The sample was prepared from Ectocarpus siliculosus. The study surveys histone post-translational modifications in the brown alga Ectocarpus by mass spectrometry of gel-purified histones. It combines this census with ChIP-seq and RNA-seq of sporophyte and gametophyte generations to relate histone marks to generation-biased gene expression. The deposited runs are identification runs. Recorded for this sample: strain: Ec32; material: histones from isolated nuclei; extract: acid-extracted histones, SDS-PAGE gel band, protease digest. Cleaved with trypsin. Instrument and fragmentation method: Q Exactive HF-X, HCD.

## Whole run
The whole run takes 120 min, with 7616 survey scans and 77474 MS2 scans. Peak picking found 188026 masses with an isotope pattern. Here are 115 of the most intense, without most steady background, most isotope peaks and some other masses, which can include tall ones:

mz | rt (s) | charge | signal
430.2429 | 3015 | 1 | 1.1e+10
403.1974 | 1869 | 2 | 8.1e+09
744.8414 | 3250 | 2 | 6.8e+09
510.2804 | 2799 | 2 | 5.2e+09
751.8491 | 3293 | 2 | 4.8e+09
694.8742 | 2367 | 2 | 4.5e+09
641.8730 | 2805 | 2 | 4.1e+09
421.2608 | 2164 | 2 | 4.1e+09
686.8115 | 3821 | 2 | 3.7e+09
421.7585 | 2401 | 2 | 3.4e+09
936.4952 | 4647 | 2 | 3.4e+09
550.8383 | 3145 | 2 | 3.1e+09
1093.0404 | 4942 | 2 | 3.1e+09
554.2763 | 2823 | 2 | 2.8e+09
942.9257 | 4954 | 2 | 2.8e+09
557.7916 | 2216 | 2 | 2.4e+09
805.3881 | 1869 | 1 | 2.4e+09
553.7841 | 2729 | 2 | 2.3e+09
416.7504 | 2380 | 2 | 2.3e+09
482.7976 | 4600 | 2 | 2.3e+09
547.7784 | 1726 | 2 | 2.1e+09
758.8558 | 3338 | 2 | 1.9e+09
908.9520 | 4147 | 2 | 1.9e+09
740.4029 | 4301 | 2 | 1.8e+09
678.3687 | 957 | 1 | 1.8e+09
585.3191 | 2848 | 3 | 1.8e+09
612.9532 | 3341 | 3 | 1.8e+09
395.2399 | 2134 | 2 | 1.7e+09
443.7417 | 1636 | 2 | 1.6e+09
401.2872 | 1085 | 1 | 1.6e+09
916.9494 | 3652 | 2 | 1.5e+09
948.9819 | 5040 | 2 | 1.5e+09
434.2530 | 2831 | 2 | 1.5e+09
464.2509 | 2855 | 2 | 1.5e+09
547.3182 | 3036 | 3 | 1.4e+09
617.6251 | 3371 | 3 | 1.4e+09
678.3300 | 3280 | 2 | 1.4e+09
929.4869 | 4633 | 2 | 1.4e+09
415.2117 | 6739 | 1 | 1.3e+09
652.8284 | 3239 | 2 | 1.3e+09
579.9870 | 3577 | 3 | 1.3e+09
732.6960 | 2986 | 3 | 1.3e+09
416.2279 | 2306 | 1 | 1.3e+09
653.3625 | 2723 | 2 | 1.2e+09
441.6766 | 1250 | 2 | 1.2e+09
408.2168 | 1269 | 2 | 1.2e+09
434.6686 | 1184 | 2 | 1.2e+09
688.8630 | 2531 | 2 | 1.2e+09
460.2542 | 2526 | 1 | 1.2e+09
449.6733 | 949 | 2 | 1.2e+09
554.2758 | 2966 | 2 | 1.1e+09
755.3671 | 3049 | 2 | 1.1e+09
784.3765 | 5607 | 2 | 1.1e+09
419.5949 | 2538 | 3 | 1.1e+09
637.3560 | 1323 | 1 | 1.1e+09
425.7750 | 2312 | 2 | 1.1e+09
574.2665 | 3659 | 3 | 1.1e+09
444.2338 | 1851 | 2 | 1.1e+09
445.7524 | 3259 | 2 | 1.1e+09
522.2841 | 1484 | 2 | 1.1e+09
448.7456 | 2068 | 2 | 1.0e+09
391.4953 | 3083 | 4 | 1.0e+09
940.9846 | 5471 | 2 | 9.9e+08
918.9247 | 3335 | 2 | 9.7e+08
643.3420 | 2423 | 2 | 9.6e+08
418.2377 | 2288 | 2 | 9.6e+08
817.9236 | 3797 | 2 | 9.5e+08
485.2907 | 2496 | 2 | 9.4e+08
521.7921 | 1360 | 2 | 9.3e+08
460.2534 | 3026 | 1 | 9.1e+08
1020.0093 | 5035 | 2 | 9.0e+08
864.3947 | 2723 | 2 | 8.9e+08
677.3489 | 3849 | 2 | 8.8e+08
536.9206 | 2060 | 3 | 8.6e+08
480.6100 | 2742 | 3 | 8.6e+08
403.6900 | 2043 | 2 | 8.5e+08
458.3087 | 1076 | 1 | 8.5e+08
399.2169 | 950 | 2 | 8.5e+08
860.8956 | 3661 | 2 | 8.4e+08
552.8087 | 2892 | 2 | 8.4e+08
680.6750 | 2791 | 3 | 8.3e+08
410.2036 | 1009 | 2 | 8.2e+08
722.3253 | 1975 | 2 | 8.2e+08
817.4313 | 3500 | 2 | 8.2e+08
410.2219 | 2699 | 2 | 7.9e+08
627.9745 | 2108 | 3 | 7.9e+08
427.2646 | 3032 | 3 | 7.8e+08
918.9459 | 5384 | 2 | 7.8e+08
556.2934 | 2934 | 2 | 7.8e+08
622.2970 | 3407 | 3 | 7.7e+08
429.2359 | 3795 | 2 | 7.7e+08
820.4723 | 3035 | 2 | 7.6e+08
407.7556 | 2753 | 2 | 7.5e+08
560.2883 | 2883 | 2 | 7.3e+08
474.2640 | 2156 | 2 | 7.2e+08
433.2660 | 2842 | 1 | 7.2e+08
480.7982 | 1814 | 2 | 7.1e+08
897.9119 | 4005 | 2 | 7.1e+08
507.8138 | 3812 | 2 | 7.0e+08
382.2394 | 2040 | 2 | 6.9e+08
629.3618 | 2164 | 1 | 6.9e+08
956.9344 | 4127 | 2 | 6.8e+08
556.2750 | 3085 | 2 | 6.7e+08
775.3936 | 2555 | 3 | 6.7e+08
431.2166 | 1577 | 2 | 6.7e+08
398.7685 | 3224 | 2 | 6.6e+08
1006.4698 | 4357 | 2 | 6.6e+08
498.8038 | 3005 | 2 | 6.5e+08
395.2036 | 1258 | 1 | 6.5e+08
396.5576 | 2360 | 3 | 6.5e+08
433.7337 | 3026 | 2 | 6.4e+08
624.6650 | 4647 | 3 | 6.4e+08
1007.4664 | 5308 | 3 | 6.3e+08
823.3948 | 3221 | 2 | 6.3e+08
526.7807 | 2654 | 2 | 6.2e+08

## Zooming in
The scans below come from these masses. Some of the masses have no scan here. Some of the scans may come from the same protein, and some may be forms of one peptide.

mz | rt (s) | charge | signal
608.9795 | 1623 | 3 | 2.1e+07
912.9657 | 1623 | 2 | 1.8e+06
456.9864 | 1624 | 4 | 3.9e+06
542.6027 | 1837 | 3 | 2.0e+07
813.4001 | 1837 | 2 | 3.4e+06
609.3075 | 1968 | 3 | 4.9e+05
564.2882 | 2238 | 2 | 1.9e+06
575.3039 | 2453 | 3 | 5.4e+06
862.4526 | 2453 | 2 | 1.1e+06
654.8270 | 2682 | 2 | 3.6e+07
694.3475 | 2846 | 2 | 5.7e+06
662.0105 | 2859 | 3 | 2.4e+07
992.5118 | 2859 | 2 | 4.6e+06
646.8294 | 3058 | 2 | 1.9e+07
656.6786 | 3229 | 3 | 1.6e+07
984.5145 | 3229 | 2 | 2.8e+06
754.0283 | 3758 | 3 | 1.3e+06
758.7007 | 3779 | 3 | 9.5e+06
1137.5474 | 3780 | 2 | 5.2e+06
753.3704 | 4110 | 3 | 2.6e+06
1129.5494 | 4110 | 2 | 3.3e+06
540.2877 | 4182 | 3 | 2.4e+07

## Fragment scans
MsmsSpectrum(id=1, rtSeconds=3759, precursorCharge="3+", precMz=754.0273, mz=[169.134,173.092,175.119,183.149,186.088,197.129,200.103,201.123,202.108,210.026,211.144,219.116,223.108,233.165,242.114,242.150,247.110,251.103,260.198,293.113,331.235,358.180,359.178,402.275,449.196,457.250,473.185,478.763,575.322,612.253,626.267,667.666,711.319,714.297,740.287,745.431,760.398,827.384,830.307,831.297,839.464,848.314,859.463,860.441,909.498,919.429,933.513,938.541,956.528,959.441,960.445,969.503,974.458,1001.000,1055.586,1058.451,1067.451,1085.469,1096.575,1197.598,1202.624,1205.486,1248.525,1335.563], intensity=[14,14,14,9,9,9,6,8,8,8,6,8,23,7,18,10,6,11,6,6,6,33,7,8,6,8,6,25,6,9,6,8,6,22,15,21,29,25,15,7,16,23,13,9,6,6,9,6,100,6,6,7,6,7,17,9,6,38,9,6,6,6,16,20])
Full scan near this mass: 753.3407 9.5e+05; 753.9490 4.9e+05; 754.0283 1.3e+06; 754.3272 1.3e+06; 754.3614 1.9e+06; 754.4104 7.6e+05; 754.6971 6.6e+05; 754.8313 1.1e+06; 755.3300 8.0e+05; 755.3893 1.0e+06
Plausible peptides:
1) GQGC(cam)TDTGAPIM(ox)VPVGQETLGR (prob. 0.90)
Labelled peaks: 175.119 is y1+, 186.088 is b2+, 358.180 is PIM(ox) internal, 457.250 is PIM(ox)V internal, 478.763 is y9++, 575.322 is y5+, 760.398 is y7+, 830.307 is b9-H2O+, 831.297 is b9-NH3+, 848.314 is b9+, 859.463 is y8+, 956.528 is y9+, 1055.586 is y10+, 1058.451 is b11+, 1202.624 is y11+, 1205.486 is b12+

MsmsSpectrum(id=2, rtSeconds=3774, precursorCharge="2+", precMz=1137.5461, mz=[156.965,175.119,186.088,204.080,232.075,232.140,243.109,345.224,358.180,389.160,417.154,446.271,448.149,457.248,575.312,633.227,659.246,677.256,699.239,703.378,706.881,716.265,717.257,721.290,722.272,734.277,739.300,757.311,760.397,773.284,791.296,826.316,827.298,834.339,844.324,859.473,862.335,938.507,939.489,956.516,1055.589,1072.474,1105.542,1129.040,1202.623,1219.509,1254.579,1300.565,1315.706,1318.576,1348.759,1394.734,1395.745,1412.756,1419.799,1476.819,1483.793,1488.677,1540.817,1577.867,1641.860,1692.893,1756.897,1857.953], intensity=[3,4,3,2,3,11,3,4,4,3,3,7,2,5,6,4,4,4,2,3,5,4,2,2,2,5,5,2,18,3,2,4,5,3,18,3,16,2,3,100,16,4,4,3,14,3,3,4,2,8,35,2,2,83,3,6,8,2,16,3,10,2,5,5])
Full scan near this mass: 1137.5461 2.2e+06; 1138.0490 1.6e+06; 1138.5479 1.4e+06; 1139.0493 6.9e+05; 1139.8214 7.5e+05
Compared with scan 1, this peptide measures about 14.02 Da heavier. Recurring here: scan 1's b2+, y1+, y5+, y7+, y9+, y10+ and y11+. Moved by the same mass: that scan's b9+ to 862.335, b11+ to 1072.474, b12+ to 1219.509.
Plausible peptides:
1) GQGC(pam)TDTGAPIM(ox)VPVGQETLGR (prob. 0.90)
Labelled peaks: 175.119 is y1+, 186.088 is b2+, 204.080 is GC(pam)-CO internal, 232.075 is GC(pam) internal, 232.140 is y2+, 243.109 is b3+, 345.224 is y3+, 358.180 is PIM(ox) internal, 389.160 is a4+, 417.154 is b4+, 446.271 is y4+, 448.149 is GC(pam)TD internal, 457.248 is PIM(ox)V internal, 575.312 is y5+, 633.227 is b6+, 703.378 is y6+, 706.881 is y13++, 716.265 is b7-H2O+, 717.257 is b7-NH3+, 734.277 is b7+, 760.397 is y7+, 773.284 is b8-H2O+, 791.296 is b8+, 834.339 is a9+, 844.324 is b9-H2O+, 862.335 is b9+, 938.507 is y9-H2O+, 939.489 is y9-NH3+, 956.516 is y9+, 1055.589 is y10+, 1072.474 is b11+, 1105.542 is prec-CH4SO++, 1129.040 is prec-NH3++, 1202.623 is y11+, 1219.509 is b12+, 1254.579 is b13-CH4SO+, 1300.565 is b13-H2O+, 1315.706 is y12+, 1318.576 is b13+, 1348.759 is y13-CH4SO+, 1394.734 is y13-H2O+, 1395.745 is y13-H2O+ iso1, 1412.756 is y13+, 1419.799 is y14-CH4SO+, 1476.819 is y15-CH4SO+, 1483.793 is y14+, 1540.817 is y15+, 1577.867 is y16-CH4SO+, 1641.860 is y16+, 1692.893 is y17-CH4SO+, 1756.897 is y17+, 1857.953 is y18+

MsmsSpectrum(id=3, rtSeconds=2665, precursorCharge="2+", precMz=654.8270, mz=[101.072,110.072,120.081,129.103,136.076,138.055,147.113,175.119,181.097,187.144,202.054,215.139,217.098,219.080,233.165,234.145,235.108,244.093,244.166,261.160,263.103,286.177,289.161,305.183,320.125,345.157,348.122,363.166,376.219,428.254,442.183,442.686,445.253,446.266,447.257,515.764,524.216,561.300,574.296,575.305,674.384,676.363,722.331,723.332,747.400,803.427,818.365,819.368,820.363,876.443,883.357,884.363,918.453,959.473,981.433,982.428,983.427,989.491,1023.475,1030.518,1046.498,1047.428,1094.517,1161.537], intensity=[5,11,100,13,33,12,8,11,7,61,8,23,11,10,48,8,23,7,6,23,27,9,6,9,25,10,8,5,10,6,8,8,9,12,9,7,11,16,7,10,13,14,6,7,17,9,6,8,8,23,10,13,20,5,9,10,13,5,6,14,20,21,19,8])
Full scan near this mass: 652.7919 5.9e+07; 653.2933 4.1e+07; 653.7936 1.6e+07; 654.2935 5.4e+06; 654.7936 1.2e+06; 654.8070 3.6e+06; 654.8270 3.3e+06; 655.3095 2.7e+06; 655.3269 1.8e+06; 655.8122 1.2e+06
Plausible peptides:
1) TIAM(ox)EATEGLTR (prob. 0.99)
Labelled peaks: 175.119 is y1+, 187.144 is a2+, 215.139 is b2+, 286.177 is b3+, 348.122 is AM(ox)E internal, 676.363 is y6+, 747.400 is y7+, 876.443 is y8+, 1023.475 is y9+, 1030.518 is y10-CH4SO+, 1094.517 is y10+
Probably mixed in: FDGADEINAAASK, 2+, precursor 654.81. Ions: 147.113 is y1+, 234.145 is y2+, 263.103 is b2+, 305.183 is y3+, 320.125 is b3+, 376.219 is y4+, 447.257 is y5+, 561.300 is y6+, 674.384 is y7+, 803.427 is y8+, 918.453 is y9+, 989.491 is y10+, 1161.537 is y12+

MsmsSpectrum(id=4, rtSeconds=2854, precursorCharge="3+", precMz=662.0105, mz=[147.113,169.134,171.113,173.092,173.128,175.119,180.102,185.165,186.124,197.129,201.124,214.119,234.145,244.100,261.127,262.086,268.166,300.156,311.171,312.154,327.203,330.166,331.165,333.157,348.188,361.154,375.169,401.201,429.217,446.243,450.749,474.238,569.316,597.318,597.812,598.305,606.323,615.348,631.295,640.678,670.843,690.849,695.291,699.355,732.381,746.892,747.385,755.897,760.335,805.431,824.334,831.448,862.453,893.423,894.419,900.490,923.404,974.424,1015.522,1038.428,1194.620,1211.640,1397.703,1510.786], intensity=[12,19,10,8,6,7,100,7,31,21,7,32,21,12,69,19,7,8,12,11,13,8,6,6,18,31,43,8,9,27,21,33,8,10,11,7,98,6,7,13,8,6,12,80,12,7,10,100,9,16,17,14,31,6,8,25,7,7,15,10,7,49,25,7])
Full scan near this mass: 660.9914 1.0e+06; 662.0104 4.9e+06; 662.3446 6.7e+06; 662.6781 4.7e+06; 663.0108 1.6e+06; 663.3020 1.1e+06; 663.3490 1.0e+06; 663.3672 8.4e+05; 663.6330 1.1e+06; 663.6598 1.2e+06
Plausible peptides:
1) IM(ox)NVIGEPVDERGPINSK (prob. 0.99)
Labelled peaks: 147.113 is y1+, 171.113 is IG internal, 186.124 is NV-CO internal, 197.129 is b2-CH4SO+, 214.119 is NV internal, 234.145 is y2+, 261.127 is b2+, 262.086 is M(ox)N internal, 268.166 is GPI internal, 300.156 is IGE internal, 311.171 is b3-CH4SO+, 312.154 is PVD internal, 327.203 is NVI internal, 331.165 is y3-NH3+, 348.188 is y3+, 361.154 is M(ox)NV internal, 375.169 is b3+, 446.243 is a4+, 450.749 is y8++, 474.238 is b4+, 569.316 is b5-H2O+, 597.318 is y11-H2O++, 597.812 is y11-NH3++, 606.323 is y11++, 615.348 is y6+, 640.678 is prec-CH4SO+++, 670.843 is y12++, 690.849 is y13-NH3++, 699.355 is y13++, 746.892 is y14-H2O++, 747.385 is y14-NH3++, 755.897 is y14++, 805.431 is y15++, 862.453 is y16++, 900.490 is y8+, 1015.522 is y9+, 1194.620 is y11-NH3+, 1211.640 is y11+, 1397.703 is y13+, 1510.786 is y14+

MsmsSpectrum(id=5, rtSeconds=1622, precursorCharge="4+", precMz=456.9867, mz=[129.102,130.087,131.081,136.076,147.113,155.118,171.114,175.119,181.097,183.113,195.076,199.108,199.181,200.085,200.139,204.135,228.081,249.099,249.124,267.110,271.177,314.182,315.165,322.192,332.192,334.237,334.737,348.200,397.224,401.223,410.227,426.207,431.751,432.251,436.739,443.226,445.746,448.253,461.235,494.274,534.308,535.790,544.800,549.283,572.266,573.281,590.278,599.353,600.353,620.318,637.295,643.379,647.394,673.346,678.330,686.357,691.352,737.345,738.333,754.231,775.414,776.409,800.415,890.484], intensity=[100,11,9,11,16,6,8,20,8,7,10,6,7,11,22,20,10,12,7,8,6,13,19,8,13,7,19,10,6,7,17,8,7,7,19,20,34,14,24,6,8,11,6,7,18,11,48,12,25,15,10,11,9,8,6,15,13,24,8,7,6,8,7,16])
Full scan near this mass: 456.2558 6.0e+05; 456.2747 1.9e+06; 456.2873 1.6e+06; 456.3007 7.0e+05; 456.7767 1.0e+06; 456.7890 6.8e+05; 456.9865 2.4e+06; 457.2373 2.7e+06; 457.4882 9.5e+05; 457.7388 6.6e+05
Plausible peptides:
1) AKAPIHNSAPTFEEQGK (prob. 0.99)
Labelled peaks: 129.102 is y1-H2O+, 130.087 is y1-NH3+, 147.113 is y1+, 171.114 is PT-CO internal, 181.097 is PT-H2O internal, 183.113 is b2-NH3+, 199.108 is PT internal, 200.139 is b2+, 204.135 is y2+, 249.124 is TF internal, 271.177 is b3+, 314.182 is y3-H2O+, 315.165 is y3-NH3+, 332.192 is y3+, 401.223 is b8-H2O++, 410.227 is b8++, 436.739 is b9-H2O++, 443.226 is y4-H2O+, 445.746 is b9++, 461.235 is y4+, 494.274 is b10++, 535.790 is b11-H2O++, 544.800 is b11++, 572.266 is y5-H2O+, 590.278 is y5+, 620.318 is PIHNSA internal, 737.345 is y6+, 890.484 is b9+

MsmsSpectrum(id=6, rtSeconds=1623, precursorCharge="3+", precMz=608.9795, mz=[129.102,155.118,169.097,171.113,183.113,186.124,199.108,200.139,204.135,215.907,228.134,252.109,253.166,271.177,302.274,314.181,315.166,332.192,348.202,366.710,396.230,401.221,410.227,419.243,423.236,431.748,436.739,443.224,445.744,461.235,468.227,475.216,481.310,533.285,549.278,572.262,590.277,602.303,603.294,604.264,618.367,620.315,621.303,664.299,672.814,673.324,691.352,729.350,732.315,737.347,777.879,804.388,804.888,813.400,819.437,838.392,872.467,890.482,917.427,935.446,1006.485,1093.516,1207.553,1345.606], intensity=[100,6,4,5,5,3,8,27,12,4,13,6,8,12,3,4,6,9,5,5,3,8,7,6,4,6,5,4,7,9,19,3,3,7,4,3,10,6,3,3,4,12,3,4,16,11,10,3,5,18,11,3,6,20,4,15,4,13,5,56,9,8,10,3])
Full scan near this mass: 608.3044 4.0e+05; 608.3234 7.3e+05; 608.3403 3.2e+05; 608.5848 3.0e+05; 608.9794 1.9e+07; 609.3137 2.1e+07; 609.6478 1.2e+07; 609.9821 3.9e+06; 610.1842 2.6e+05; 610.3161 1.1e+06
Same neutral mass as scan 5, in a different charge state and at about the same time. The peaks in common include that scan's b8++, b9+, b9++, y2+, y3+, y4+, y5+ and y6+.
Plausible peptides:
1) AKAPIHNSAPTFEEQGK (prob. 0.99)
Labelled peaks: 129.102 is y1-H2O+, 169.097 is AP internal, 171.113 is PT-CO internal, 183.113 is b2-NH3+, 186.124 is y2-H2O+, 199.108 is PT internal, 200.139 is b2+, 204.135 is y2+, 252.109 is HN internal, 253.166 is b3-H2O+, 271.177 is b3+, 314.181 is y3-H2O+, 315.166 is y3-NH3+, 332.192 is y3+, 348.202 is PIH internal, 366.710 is b7++, 401.221 is b8-H2O++, 410.227 is b8++, 419.243 is APIH internal, 436.739 is b9-H2O++, 443.224 is y4-H2O+, 445.744 is b9++, 461.235 is y4+, 468.227 is y8++, 475.216 is PTFE internal, 481.310 is b5+, 549.278 is PIHNS internal, 572.262 is y5-H2O+, 590.277 is y5+, 604.264 is PTFEE internal, 618.367 is b6+, 620.315 is PIHNSA internal, 664.299 is y12-NH3++, 672.814 is y12++, 729.350 is y13++, 732.315 is PTFEEQ internal, 737.347 is y6+, 777.879 is y14++, 804.388 is y15-H2O++, 804.888 is y15-NH3++, 813.400 is y15++, 819.437 is b8+, 838.392 is y7+, 872.467 is b9-H2O+, 890.482 is b9+, 917.427 is y8-H2O+, 935.446 is y8+, 1006.485 is y9+, 1093.516 is y10+, 1207.553 is y11+

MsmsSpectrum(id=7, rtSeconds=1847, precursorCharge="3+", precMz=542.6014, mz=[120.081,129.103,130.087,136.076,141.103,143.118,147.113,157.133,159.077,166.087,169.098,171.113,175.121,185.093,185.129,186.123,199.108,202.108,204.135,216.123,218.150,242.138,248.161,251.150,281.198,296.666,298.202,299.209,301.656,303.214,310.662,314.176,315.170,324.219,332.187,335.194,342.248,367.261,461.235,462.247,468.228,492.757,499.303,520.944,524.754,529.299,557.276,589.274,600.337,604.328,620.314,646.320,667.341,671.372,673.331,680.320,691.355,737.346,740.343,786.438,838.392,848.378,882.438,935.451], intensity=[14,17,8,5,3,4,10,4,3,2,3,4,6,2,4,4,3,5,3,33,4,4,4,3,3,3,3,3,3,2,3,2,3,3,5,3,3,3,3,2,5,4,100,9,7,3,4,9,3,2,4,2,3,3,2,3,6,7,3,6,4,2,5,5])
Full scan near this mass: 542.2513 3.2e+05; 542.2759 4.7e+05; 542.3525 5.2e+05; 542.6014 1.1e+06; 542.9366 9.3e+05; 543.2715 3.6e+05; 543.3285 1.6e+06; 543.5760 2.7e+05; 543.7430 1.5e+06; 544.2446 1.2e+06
Relative to scan 6, the neutral mass is about 199.13 Da lighter. Recurring here: that scan's y2+, y4+, y6+, y7+, y8+ and y8++. Shifted by that mass, divided by the ion's charge: scan 6's b8+ to 620.314 (b6+ here), b8++ to 310.662 (b6++ here), b9+ to 691.355 (b7+ here).
Plausible peptides:
1) APIHNSAPTFEEQGK (prob. 0.99)
Labelled peaks: 120.081 is imm F, 129.103 is y1-H2O+, 130.087 is y1-NH3+, 141.103 is a2+, 147.113 is y1+, 169.098 is b2+, 186.123 is y2-H2O+, 204.135 is y2+, 301.656 is b6-H2O++, 310.662 is b6++, 315.170 is y3-NH3+, 461.235 is y4+, 462.247 is PIHN internal, 468.228 is y8++, 620.314 is b6+, 691.355 is b7+, 737.346 is y6+, 740.343 is b14++, 838.392 is y7+, 935.451 is y8+

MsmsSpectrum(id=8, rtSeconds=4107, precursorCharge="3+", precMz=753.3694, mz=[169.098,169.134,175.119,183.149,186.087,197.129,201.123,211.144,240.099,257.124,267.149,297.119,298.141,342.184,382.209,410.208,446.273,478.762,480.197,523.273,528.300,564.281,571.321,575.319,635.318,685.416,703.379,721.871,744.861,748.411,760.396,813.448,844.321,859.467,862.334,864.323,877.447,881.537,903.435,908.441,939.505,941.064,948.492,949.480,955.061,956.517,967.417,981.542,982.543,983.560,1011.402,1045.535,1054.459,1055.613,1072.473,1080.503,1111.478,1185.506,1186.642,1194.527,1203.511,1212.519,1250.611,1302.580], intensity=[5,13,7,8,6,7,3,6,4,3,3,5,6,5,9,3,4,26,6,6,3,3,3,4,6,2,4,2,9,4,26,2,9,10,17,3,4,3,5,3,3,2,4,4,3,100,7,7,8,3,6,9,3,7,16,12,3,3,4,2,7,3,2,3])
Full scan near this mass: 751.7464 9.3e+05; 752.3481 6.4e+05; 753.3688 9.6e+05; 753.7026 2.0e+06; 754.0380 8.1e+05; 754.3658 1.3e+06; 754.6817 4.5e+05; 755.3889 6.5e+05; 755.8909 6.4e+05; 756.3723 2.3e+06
Plausible peptides: no confident match

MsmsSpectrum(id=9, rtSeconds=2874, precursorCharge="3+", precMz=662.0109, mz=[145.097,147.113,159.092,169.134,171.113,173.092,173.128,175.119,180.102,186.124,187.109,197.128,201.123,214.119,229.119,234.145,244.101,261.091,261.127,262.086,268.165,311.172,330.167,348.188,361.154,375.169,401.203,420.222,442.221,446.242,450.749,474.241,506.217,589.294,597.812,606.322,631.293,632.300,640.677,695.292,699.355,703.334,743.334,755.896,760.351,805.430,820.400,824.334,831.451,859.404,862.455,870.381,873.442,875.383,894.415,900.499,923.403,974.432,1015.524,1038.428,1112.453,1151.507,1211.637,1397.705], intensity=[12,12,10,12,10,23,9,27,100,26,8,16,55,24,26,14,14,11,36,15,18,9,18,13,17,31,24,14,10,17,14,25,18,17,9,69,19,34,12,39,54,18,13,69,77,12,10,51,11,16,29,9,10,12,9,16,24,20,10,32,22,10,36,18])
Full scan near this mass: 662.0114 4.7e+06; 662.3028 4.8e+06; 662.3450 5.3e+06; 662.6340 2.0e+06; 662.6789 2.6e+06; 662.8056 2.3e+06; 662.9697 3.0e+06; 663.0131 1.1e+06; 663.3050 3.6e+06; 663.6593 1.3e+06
The same precursor as scan 4 and at about the same time. Recurring here: that scan's y9+, y11+, y11++, y13+, y13++, y14++, y15++ and y16++.
Plausible peptides:
1) IM(ox)NVIGEPVDERGPINSK (prob. 0.99)
Labelled peaks: 147.113 is y1+, 197.128 is b2-CH4SO+, 234.145 is y2+, 261.127 is b2+, 268.165 is GPI internal, 311.172 is b3-CH4SO+, 348.188 is y3+, 361.154 is M(ox)NV internal, 375.169 is b3+, 446.242 is a4+, 450.749 is y8++, 474.241 is b4+, 597.812 is y11-NH3++, 606.322 is y11++, 640.677 is prec-CH4SO+++, 699.355 is y13++, 755.896 is y14++, 805.430 is y15++, 862.455 is y16++, 900.499 is y8+, 1015.524 is y9+, 1211.637 is y11+, 1397.705 is y13+

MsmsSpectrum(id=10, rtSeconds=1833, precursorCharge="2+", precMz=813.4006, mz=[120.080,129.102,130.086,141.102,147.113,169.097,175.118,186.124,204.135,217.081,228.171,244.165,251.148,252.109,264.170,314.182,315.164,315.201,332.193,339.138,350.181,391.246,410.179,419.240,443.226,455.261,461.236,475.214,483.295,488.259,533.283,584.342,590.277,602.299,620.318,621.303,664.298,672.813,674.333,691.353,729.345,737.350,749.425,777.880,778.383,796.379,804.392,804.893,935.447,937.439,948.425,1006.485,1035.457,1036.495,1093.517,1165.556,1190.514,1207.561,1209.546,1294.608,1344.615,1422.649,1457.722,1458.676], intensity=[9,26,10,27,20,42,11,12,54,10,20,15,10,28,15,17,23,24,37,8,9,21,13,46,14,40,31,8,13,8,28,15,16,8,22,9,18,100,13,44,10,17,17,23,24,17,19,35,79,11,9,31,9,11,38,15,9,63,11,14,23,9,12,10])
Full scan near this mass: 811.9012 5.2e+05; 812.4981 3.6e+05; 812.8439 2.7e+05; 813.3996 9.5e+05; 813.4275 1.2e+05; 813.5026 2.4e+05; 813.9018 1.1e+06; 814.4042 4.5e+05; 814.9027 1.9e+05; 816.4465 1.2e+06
Same neutral mass as scan 7, in a different charge state and at about the same time. Shared peaks include scan 7's b2+, b6+, b7+, y1+, y2+, y4+, y6+ and y8+.
Plausible peptides:
1) APIHNSAPTFEEQGK (prob. 0.99)
Labelled peaks: 120.080 is imm F, 129.102 is y1-H2O+, 130.086 is y1-NH3+, 141.102 is a2+, 147.113 is y1+, 169.097 is b2+, 186.124 is y2-H2O+, 204.135 is y2+, 251.148 is IH internal, 252.109 is HN internal, 264.170 is b3-H2O+, 314.182 is y3-H2O+, 315.164 is y3-NH3+, 332.193 is y3+, 391.246 is a4+, 410.179 is HNSA internal, 419.240 is b4+, 443.226 is y4-H2O+, 461.236 is y4+, 533.283 is b5+, 590.277 is y5+, 620.318 is b6+, 664.298 is y12-NH3++, 672.813 is y12++, 674.333 is b7-NH3+, 691.353 is b7+, 737.350 is y6+, 777.880 is y14++, 778.383 is y14++ iso1, 804.392 is prec-H2O++, 804.893 is prec-NH3++, 935.447 is y8+, 1006.485 is y9+, 1093.517 is y10+, 1165.556 is b11+, 1207.561 is y11+, 1294.608 is b12+, 1344.615 is y12+

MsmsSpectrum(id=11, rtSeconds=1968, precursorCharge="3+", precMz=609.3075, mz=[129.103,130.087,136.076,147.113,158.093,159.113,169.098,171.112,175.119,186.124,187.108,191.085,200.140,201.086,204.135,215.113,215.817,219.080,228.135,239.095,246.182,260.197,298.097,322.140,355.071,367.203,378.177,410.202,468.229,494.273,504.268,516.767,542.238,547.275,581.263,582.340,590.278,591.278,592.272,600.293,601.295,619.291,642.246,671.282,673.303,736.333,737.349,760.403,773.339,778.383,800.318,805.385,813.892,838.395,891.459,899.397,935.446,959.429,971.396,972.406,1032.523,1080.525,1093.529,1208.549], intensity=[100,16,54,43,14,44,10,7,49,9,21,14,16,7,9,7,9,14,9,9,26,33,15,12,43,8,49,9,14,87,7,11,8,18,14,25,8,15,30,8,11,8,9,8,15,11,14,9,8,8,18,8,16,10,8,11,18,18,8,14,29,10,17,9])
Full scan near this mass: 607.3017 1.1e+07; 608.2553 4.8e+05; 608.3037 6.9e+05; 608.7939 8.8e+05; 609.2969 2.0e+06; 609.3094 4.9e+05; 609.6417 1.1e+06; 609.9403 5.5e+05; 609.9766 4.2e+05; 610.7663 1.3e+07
Compared with scan 5, the neutral mass is about 0.98 Da heavier. Recurring here: scan 5's b2+, y1+, y2+, y5+ and y6+. Moved by the same mass: scan 5's b9+ to 891.459.
Plausible peptides:
1) AKAPIHN(deam)SAPTFEEQGK (prob. 0.99)
Labelled peaks: 129.103 is y1-H2O+, 130.087 is y1-NH3+, 147.113 is y1+, 186.124 is y2-H2O+, 187.108 is y2-NH3+, 200.140 is b2+, 204.135 is y2+, 367.203 is b7++, 468.229 is y8++, 590.278 is y5+, 673.303 is y12++, 737.349 is y6+, 778.383 is y14++, 805.385 is y15-NH3++, 813.892 is y15++, 838.395 is y7+, 891.459 is b9+, 935.446 is y8+, 1093.529 is y10+, 1208.549 is y11+

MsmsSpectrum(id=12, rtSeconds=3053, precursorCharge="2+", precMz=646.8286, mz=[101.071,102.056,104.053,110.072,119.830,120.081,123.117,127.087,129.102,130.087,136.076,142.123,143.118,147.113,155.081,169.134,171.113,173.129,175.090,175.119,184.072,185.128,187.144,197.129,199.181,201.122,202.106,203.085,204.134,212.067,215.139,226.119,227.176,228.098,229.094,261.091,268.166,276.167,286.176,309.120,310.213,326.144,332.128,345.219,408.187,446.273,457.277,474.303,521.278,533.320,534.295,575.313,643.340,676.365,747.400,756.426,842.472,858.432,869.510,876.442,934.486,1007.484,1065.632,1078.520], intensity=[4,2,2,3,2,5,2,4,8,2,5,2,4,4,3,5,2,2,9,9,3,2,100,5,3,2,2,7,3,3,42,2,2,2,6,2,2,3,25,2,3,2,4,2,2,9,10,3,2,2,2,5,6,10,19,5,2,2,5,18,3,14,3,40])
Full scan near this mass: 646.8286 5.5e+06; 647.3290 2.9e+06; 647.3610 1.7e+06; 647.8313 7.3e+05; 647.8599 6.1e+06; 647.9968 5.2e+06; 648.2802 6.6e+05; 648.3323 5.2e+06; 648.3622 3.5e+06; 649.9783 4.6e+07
Compared with scan 3, the neutral mass is about 16.00 Da lighter. Recurring here: that scan's b2+, b3+, y1+, y6+, y7+ and y8+. Moved by the same mass: that scan's y9+ to 1007.484, y10+ to 1078.520.
Plausible peptides:
1) TIAMEATEGLTR (prob. 0.99)
Labelled peaks: 102.056 is imm E, 104.053 is imm M, 143.118 is GL-CO internal, 171.113 is GL internal, 175.090 is AM-CO internal, 175.119 is y1+, 185.128 is IA internal, 187.144 is a2+, 197.129 is b2-H2O+, 203.085 is AM internal, 215.139 is b2+, 261.091 is ME internal, 268.166 is b3-H2O+, 276.167 is y2+, 286.176 is b3+, 332.128 is AME internal, 446.273 is y4+, 575.313 is y5+, 676.365 is y6+, 747.400 is y7+, 858.432 is y8-H2O+, 876.442 is y8+, 1007.484 is y9+, 1078.520 is y10+

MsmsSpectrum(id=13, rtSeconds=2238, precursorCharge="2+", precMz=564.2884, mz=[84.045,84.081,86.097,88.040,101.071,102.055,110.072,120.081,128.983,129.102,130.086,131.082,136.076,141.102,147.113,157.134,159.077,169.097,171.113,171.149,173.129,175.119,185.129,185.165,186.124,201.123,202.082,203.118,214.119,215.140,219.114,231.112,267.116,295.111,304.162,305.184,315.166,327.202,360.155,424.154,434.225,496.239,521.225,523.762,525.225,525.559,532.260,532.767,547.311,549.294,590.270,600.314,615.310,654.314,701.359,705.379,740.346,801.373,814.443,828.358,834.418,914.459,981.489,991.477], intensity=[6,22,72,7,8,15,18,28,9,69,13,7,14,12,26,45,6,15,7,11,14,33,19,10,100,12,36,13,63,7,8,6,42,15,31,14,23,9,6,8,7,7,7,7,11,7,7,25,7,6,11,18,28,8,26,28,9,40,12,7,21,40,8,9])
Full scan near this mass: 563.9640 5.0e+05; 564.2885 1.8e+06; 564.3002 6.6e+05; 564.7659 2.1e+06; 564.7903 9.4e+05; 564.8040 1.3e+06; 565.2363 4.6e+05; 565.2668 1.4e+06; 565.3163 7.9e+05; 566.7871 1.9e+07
Plausible peptides:
1) NVIGEPVDER (prob. 0.98)
Labelled peaks: 84.045 is imm E-H2O, 86.097 is imm L/I, 88.040 is imm D, 102.055 is imm E, 175.119 is y1+, 186.124 is a2+, 214.119 is b2+, 304.162 is y2+, 327.202 is b3+, 496.239 is b5-NH3+, 615.310 is y5+, 801.373 is y7+, 914.459 is y8+

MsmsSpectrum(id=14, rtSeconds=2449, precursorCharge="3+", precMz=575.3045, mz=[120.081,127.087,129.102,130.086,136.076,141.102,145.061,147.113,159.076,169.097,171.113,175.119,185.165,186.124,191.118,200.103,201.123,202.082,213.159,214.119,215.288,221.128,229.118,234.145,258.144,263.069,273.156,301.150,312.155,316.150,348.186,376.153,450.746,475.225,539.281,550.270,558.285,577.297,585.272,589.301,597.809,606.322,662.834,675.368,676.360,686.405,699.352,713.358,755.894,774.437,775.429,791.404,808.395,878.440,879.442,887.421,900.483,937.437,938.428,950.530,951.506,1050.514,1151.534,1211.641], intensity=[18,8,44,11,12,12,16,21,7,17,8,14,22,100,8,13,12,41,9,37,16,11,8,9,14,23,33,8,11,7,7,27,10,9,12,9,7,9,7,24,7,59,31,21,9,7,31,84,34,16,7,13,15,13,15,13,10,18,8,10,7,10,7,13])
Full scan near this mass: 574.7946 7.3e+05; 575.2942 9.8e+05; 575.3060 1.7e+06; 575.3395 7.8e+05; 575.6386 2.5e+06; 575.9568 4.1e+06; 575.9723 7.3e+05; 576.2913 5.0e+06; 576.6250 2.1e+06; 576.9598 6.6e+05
Relative to scan 13, the neutral mass is about 596.33 Da heavier. Shared peaks include that scan's b2+. Moved by the same mass: scan 13's y2+ to 900.483 (y8+ here), y5+ to 1211.641 (y11+ here).
Plausible peptides:
1) NVIGEPVDERGPINSK (prob. 0.90)
Labelled peaks: 129.102 is y1-H2O+, 130.086 is y1-NH3+, 147.113 is y1+, 186.124 is a2+, 214.119 is b2+, 234.145 is y2+, 312.155 is PVD internal, 348.186 is y3+, 450.746 is y8++, 597.809 is y11-NH3++, 606.322 is y11++, 699.352 is y13++, 755.894 is y14++, 900.483 is y8+, 1211.641 is y11+

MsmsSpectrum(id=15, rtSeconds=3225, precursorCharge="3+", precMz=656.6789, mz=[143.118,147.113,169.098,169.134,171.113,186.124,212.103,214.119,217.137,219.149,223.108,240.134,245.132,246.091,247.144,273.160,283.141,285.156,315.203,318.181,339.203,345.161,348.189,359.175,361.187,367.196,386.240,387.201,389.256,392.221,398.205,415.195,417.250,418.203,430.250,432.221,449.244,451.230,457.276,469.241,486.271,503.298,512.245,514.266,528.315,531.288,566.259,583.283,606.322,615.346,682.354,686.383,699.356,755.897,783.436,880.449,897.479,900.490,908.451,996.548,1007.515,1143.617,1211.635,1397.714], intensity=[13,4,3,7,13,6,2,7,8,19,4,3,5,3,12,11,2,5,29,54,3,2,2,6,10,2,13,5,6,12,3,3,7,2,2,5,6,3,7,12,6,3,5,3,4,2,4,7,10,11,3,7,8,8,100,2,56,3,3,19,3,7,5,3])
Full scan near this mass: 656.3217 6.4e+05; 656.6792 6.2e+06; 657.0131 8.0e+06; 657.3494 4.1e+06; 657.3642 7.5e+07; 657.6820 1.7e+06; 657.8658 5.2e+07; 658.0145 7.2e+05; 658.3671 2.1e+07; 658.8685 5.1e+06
Against scan 4, this peptide measures about 15.99 Da lighter. Shared peaks include scan 4's y3+, y6+, y8+, y11+, y11++, y13+, y13++ and y14++. Moved by the same mass: that scan's b2+ to 245.132, b3+ to 359.175.
Plausible peptides:
1) IMNVIGEPVDERGPINSK (prob. 0.90)
Labelled peaks: 147.113 is y1+, 217.137 is a2+, 245.132 is b2+, 348.189 is y3+, 359.175 is b3+, 606.322 is y11++, 615.346 is y6+, 699.356 is y13++, 755.897 is y14++, 900.490 is y8+, 1211.635 is y11+, 1397.714 is y13+
Probably mixed in: GIFVNPASAAAPAK, 2+, precursor 657.36. Ions: 171.113 is b2+, 315.203 is y3+, 318.181 is b3+, 386.240 is y4+, 417.250 is b4+, 457.276 is y5+, 528.315 is y6+, 686.383 is y8+, 783.436 is y9+, 897.479 is y10+, 996.548 is y11+, 1143.617 is y12+

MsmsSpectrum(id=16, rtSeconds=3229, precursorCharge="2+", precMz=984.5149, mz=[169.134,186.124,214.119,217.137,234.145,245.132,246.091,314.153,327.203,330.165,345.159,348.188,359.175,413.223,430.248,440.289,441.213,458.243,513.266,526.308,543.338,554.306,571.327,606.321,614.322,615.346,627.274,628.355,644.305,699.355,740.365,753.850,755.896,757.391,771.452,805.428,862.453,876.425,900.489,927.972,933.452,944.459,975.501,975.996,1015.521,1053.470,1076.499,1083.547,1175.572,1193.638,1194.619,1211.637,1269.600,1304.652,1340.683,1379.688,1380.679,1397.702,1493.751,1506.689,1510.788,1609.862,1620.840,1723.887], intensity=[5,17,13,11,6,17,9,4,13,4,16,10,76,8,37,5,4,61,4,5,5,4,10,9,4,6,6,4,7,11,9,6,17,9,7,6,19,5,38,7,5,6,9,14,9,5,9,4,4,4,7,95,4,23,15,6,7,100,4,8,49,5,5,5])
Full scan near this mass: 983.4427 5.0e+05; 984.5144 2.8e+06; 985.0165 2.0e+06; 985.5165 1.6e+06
Same neutral mass as scan 15, in a different charge state and at about the same time. Shared peaks include that scan's y3+, y6+, y8+, y11+, y11++, y13+, y13++ and y14++.
Plausible peptides:
1) IMNVIGEPVDERGPINSK (prob. 0.99)
Labelled peaks: 186.124 is NV-CO internal, 214.119 is NV internal, 217.137 is a2+, 234.145 is y2+, 245.132 is b2+, 246.091 is MN internal, 327.203 is NVI internal, 345.159 is MNV internal, 348.188 is y3+, 359.175 is b3+, 430.248 is a4+, 441.213 is b4-NH3+, 458.243 is b4+, 554.306 is b5-NH3+, 571.327 is b5+, 606.321 is y11++, 615.346 is y6+, 628.355 is b6+, 699.355 is y13++, 740.365 is b7-NH3+, 755.896 is y14++, 757.391 is b7+, 771.452 is y7+, 805.428 is y15++, 862.453 is y16++, 900.489 is y8+, 927.972 is y17++, 975.501 is prec-H2O++, 975.996 is prec-NH3++, 1015.521 is y9+, 1194.619 is y11-NH3+, 1211.637 is y11+, 1340.683 is y12+, 1379.688 is y13-H2O+, 1380.679 is y13-NH3+, 1397.702 is y13+, 1493.751 is y14-NH3+, 1510.788 is y14+, 1609.862 is y15+, 1620.840 is b15+, 1723.887 is y16+

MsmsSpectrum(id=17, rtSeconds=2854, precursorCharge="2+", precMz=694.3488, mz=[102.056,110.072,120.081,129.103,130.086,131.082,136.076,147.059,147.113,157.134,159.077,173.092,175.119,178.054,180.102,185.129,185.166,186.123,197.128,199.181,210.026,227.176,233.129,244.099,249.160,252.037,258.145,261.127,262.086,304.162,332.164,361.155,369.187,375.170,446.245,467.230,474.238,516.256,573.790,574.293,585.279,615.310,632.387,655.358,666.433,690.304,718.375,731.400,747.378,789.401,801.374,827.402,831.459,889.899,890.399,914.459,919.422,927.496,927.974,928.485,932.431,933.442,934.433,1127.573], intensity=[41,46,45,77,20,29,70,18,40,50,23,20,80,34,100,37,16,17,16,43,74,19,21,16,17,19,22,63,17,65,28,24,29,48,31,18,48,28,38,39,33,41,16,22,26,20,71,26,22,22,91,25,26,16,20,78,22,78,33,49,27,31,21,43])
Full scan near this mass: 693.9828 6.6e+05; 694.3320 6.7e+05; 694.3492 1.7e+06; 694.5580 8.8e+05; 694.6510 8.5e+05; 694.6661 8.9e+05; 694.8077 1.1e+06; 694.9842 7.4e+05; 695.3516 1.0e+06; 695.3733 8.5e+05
Relative to scan 4, the neutral mass is about 596.33 Da lighter. The peaks in common include scan 4's b2+, b3+ and b4+. Shifted by that mass: that scan's y8+ to 304.162 (y2+ here), y11+ to 615.310 (y5+ here), y13+ to 801.374 (y7+ here), y14+ to 914.459 (y8+ here).
Plausible peptides:
1) IM(ox)NVIGEPVDER (prob. 0.99)
Labelled peaks: 102.056 is imm E, 175.119 is y1+, 197.128 is b2-CH4SO+, 233.129 is a2+, 261.127 is b2+, 304.162 is y2+, 361.155 is M(ox)NV internal, 375.170 is b3+, 446.245 is a4+, 474.238 is b4+, 615.310 is y5+, 801.374 is y7+, 914.459 is y8+, 1127.573 is y10+

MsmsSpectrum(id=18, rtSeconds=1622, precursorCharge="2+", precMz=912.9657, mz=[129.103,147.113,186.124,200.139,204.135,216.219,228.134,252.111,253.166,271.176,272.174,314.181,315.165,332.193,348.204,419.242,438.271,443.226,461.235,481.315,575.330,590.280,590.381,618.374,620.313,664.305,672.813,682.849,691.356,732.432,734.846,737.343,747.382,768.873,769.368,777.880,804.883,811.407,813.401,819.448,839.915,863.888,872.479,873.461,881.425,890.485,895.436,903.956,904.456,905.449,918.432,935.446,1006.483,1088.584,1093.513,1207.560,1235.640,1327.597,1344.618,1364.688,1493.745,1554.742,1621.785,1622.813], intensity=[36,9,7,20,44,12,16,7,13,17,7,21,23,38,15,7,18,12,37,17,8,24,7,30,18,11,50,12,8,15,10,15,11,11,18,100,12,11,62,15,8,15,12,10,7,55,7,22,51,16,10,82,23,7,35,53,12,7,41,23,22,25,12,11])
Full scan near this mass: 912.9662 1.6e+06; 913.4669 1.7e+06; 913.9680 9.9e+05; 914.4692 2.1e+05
The same neutral mass as scan 6, in a different charge state and at about the same time. The peaks in common include that scan's y6+, y8+, y9+, y10+, y11+, y12++, y14++ and y15++.
Plausible peptides:
1) AKAPIHNSAPTFEEQGK (prob. 0.99)
Labelled peaks: 129.103 is y1-H2O+, 147.113 is y1+, 186.124 is y2-H2O+, 200.139 is b2+, 204.135 is y2+, 252.111 is HN internal, 253.166 is b3-H2O+, 271.176 is b3+, 314.181 is y3-H2O+, 315.165 is y3-NH3+, 332.193 is y3+, 348.204 is PIH internal, 419.242 is APIH internal, 443.226 is y4-H2O+, 461.235 is y4+, 481.315 is b5+, 590.280 is y5+, 590.381 is a6+, 618.374 is b6+, 620.313 is PIHNSA internal, 664.305 is y12-NH3++, 672.813 is y12++, 682.849 is b13++, 737.343 is y6+, 747.382 is b14++, 768.873 is y14-H2O++, 769.368 is y14-NH3++, 777.880 is y14++, 804.883 is y15-NH3++, 811.407 is b15++, 813.401 is y15++, 819.448 is b8+, 839.915 is b16++, 872.479 is b9-H2O+, 873.461 is b9-NH3+, 890.485 is b9+, 903.956 is prec-H2O++, 904.456 is prec-NH3++, 918.432 is y8-NH3+, 935.446 is y8+, 1006.483 is y9+, 1088.584 is b11+, 1093.513 is y10+, 1207.560 is y11+, 1235.640 is b12+, 1327.597 is y12-NH3+, 1344.618 is y12+, 1364.688 is b13+, 1493.745 is b14+, 1554.742 is y14+, 1621.785 is b15+

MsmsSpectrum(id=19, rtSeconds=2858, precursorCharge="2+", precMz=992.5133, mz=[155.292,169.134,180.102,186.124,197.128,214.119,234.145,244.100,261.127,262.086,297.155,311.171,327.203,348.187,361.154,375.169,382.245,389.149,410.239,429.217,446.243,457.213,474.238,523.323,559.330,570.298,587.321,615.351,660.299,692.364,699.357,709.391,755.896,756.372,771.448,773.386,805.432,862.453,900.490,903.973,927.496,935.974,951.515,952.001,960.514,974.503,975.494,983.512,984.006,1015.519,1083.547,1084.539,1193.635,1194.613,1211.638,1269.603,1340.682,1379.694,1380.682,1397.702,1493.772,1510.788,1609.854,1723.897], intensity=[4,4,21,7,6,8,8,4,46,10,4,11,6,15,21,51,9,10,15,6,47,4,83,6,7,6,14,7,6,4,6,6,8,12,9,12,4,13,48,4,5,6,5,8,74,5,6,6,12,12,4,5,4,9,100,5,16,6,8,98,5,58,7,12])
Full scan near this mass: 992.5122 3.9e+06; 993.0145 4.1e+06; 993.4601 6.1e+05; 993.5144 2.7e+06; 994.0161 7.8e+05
Same neutral mass as scan 9, in a different charge state and at about the same time. The peaks in common include that scan's y8+, y9+, y11+, y13+, y13++, y14++, y15++ and y16++.
Plausible peptides:
1) IM(ox)NVIGEPVDERGPINSK (prob. 0.99)
Labelled peaks: 186.124 is NV-CO internal, 197.128 is b2-CH4SO+, 214.119 is NV internal, 234.145 is y2+, 261.127 is b2+, 262.086 is M(ox)N internal, 311.171 is b3-CH4SO+, 327.203 is NVI internal, 348.187 is y3+, 361.154 is M(ox)NV internal, 375.169 is b3+, 410.239 is b4-CH4SO+, 446.243 is a4+, 457.213 is b4-NH3+, 474.238 is b4+, 523.323 is b5-CH4SO+, 559.330 is a5+, 570.298 is b5-NH3+, 587.321 is b5+, 615.351 is y6+, 699.357 is y13++, 709.391 is b7-CH4SO+, 755.896 is y14++, 771.448 is y7+, 773.386 is b7+, 805.432 is y15++, 862.453 is y16++, 900.490 is y8+, 903.973 is y17-CH4SO++, 935.974 is y17++, 960.514 is prec-CH4SO++, 983.512 is prec-H2O++, 984.006 is prec-NH3++, 1015.519 is y9+, 1084.539 is b10+, 1193.635 is y11-H2O+, 1194.613 is y11-NH3+, 1211.638 is y11+, 1340.682 is y12+, 1379.694 is y13-H2O+, 1380.682 is y13-NH3+, 1397.702 is y13+, 1493.772 is y14-NH3+, 1510.788 is y14+, 1609.854 is y15+, 1723.897 is y16+

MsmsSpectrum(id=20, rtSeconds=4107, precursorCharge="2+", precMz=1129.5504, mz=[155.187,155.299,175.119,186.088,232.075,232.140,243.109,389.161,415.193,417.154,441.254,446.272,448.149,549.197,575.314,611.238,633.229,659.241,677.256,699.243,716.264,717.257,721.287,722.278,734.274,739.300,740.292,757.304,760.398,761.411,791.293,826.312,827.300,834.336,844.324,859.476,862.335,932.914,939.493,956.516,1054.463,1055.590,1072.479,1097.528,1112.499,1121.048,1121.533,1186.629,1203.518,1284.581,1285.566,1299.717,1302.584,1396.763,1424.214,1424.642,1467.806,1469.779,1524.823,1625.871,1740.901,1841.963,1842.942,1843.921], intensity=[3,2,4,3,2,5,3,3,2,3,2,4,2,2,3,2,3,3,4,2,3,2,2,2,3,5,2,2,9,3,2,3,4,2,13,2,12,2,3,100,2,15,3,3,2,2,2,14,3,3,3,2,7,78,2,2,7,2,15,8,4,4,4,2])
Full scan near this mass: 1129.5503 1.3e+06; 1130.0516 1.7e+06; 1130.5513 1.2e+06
Relative to scan 2, the neutral mass is about 15.99 Da lighter. The peaks in common include that scan's b11+, y1+, y2+, y4+, y5+, y7+, y9+ and y10+. Moved by the same mass: that scan's b12+ to 1203.518, b13+ to 1302.584, y11+ to 1186.629, y12+ to 1299.717, y13+ to 1396.763.
Plausible peptides:
1) GQGC(pam)TDTGAPIMVPVGQETLGR (prob. 0.90)
Labelled peaks: 175.119 is y1+, 186.088 is b2+, 232.075 is GC(pam) internal, 232.140 is y2+, 243.109 is b3+, 389.161 is a4+, 417.154 is b4+, 441.254 is PIMV internal, 446.272 is y4+, 448.149 is GC(pam)TD internal, 575.314 is y5+, 633.229 is b6+, 716.264 is b7-H2O+, 717.257 is b7-NH3+, 734.274 is b7+, 760.398 is y7+, 791.293 is b8+, 844.324 is b9-H2O+, 859.476 is y8+, 862.335 is b9+, 939.493 is y9-NH3+, 956.516 is y9+, 1054.463 is b11-H2O+, 1055.590 is y10+, 1072.479 is b11+, 1121.048 is prec-NH3++, 1186.629 is y11+, 1203.518 is b12+, 1284.581 is b13-H2O+, 1285.566 is b13-NH3+, 1299.717 is y12+, 1302.584 is b13+, 1396.763 is y13+, 1467.806 is y14+, 1524.823 is y15+, 1625.871 is y16+, 1740.901 is y17+, 1841.963 is y18+

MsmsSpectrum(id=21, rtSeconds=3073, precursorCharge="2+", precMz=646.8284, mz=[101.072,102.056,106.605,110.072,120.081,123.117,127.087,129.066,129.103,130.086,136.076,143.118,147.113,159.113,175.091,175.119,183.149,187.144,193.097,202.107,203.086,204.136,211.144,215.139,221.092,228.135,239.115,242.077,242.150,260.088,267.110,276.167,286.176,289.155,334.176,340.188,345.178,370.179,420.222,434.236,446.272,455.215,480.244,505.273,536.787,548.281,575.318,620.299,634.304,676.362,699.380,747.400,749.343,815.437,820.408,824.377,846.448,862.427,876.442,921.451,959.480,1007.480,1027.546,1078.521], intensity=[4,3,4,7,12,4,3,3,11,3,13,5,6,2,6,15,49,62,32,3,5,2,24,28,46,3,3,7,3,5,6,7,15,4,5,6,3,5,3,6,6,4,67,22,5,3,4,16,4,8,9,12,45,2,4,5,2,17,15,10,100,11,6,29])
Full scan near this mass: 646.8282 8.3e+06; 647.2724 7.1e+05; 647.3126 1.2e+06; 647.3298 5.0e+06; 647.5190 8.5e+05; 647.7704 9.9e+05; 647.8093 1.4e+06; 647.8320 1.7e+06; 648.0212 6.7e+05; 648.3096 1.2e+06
Same precursor as scan 12 and at about the same time. The peaks in common include that scan's y2+, y4+, y5+, y6+, y7+, y8+, y9+ and y10+.
Plausible peptides:
1) TIAMEATEGLTR (prob. 0.99)
Labelled peaks: 102.056 is imm E, 175.119 is y1+, 187.144 is a2+, 215.139 is b2+, 276.167 is y2+, 286.176 is b3+, 446.272 is y4+, 575.318 is y5+, 676.362 is y6+, 747.400 is y7+, 876.442 is y8+, 1007.480 is y9+, 1078.521 is y10+

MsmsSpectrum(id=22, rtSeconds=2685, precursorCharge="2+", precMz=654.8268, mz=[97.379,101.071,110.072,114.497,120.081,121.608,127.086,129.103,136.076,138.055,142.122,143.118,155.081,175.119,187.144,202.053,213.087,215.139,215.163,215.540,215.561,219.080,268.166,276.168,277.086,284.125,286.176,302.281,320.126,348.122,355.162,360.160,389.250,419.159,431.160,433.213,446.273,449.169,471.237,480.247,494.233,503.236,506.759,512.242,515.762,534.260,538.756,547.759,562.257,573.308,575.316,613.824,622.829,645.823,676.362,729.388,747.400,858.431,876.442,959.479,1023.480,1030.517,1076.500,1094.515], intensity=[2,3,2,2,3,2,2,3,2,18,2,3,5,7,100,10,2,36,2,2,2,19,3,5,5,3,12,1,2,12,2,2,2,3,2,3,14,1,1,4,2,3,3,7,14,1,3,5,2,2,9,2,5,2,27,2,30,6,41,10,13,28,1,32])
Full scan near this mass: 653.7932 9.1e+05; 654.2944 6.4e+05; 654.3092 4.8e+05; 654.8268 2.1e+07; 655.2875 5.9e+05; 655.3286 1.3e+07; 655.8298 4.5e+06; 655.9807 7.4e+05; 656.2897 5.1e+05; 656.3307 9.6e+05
Same precursor as scan 3 and at about the same time. The peaks in common include scan 3's b2+, b3+, y1+, y6+, y7+, y8+, y9+ and y10+.
Plausible peptides:
1) TIAM(ox)EATEGLTR (prob. 0.99)
Labelled peaks: 175.119 is y1+, 187.144 is a2+, 215.139 is b2+, 219.080 is AM(ox) internal, 268.166 is b3-H2O+, 276.168 is y2+, 277.086 is M(ox)E internal, 286.176 is b3+, 348.122 is AM(ox)E internal, 389.250 is y3+, 419.159 is AM(ox)EA internal, 433.213 is b4+, 446.273 is y4+, 449.169 is M(ox)EAT internal, 480.247 is y9-CH4SO++, 503.236 is y9-H2O++, 512.242 is y9++, 515.762 is y10-CH4SO++, 534.260 is a5+, 538.756 is y10-H2O++, 547.759 is y10++, 562.257 is b5+, 575.316 is y5+, 622.829 is prec-CH4SO++, 645.823 is prec-H2O++, 676.362 is y6+, 729.388 is y7-H2O+, 747.400 is y7+, 858.431 is y8-H2O+, 876.442 is y8+, 959.479 is y9-CH4SO+, 1023.480 is y9+, 1030.517 is y10-CH4SO+, 1076.500 is y10-H2O+, 1094.515 is y10+

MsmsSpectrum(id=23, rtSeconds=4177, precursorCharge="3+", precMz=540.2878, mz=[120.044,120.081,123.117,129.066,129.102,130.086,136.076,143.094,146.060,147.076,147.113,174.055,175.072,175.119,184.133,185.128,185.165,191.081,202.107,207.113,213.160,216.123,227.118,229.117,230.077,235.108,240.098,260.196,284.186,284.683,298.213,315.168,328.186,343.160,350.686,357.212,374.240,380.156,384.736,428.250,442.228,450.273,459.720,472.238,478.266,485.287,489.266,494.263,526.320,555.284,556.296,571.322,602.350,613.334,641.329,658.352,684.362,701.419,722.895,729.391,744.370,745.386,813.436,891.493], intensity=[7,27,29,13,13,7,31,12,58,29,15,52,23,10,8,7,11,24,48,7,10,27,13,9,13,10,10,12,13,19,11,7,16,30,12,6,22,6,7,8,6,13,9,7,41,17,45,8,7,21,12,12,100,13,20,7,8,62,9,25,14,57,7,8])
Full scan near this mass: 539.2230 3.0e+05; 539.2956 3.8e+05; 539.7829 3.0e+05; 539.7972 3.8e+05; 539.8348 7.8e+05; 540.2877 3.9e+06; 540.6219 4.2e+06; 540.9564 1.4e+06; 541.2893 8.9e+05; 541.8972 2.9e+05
Plausible peptides: unassigned

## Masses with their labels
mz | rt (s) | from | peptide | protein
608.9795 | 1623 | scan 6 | AKAPIHNSAPTFEEQGK | ATP synthase subunit beta (D7FXG1)
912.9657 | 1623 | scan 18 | AKAPIHNSAPTFEEQGK | ATP synthase subunit beta (D7FXG1)
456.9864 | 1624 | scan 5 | AKAPIHNSAPTFEEQGK | ATP synthase subunit beta (D7FXG1)
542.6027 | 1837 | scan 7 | APIHNSAPTFEEQGK | ATP synthase subunit beta (D7FXG1)
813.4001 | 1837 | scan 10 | APIHNSAPTFEEQGK | ATP synthase subunit beta (D7FXG1)
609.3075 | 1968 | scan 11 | AKAPIHN(deam)SAPTFEEQGK | ATP synthase subunit beta (D7FXG1)
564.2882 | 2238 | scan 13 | NVIGEPVDER | ATP synthase subunit beta (D7FXG1)
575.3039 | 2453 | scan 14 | NVIGEPVDERGPINSK | ATP synthase subunit beta (D7FXG1)
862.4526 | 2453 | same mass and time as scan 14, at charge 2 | NVIGEPVDERGPINSK | ATP synthase subunit beta (D7FXG1)
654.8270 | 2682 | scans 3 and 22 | TIAM(ox)EATEGLTR | ATP synthase subunit beta (D7FXG1)
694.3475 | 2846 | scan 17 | IM(ox)NVIGEPVDER | ATP synthase subunit beta (D7FXG1)
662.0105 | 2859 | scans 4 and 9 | IM(ox)NVIGEPVDERGPINSK | ATP synthase subunit beta (D7FXG1)
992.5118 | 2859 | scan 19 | IM(ox)NVIGEPVDERGPINSK | ATP synthase subunit beta (D7FXG1)
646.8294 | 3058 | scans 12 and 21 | TIAMEATEGLTR | ATP synthase subunit beta (D7FXG1)
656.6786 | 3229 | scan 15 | IMNVIGEPVDERGPINSK | ATP synthase subunit beta (D7FXG1)
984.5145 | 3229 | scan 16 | IMNVIGEPVDERGPINSK | ATP synthase subunit beta (D7FXG1)
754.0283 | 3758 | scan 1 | GQGC(cam)TDTGAPIM(ox)VPVGQETLGR | ATP synthase subunit beta (D7FXG1)
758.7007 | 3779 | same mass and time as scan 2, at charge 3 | GQGC(pam)TDTGAPIM(ox)VPVGQETLGR | ATP synthase subunit beta (D7FXG1)
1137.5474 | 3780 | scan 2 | GQGC(pam)TDTGAPIM(ox)VPVGQETLGR | ATP synthase subunit beta (D7FXG1)
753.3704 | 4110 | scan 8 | unknown | -
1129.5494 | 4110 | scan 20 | GQGC(pam)TDTGAPIMVPVGQETLGR | ATP synthase subunit beta (D7FXG1)
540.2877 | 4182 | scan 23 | unknown | -

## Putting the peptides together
- Scans 1, 2, 3, 4, 5, 6, 7, 9, 10, 11, 12, 13, 14, 15, 16, 17, 18, 19, 20, 21 and 22: 8 peptides of ATP synthase subunit beta (Esi_0327_0021, D7FXG1). These scans cover residues 87-155 of its 508 residues.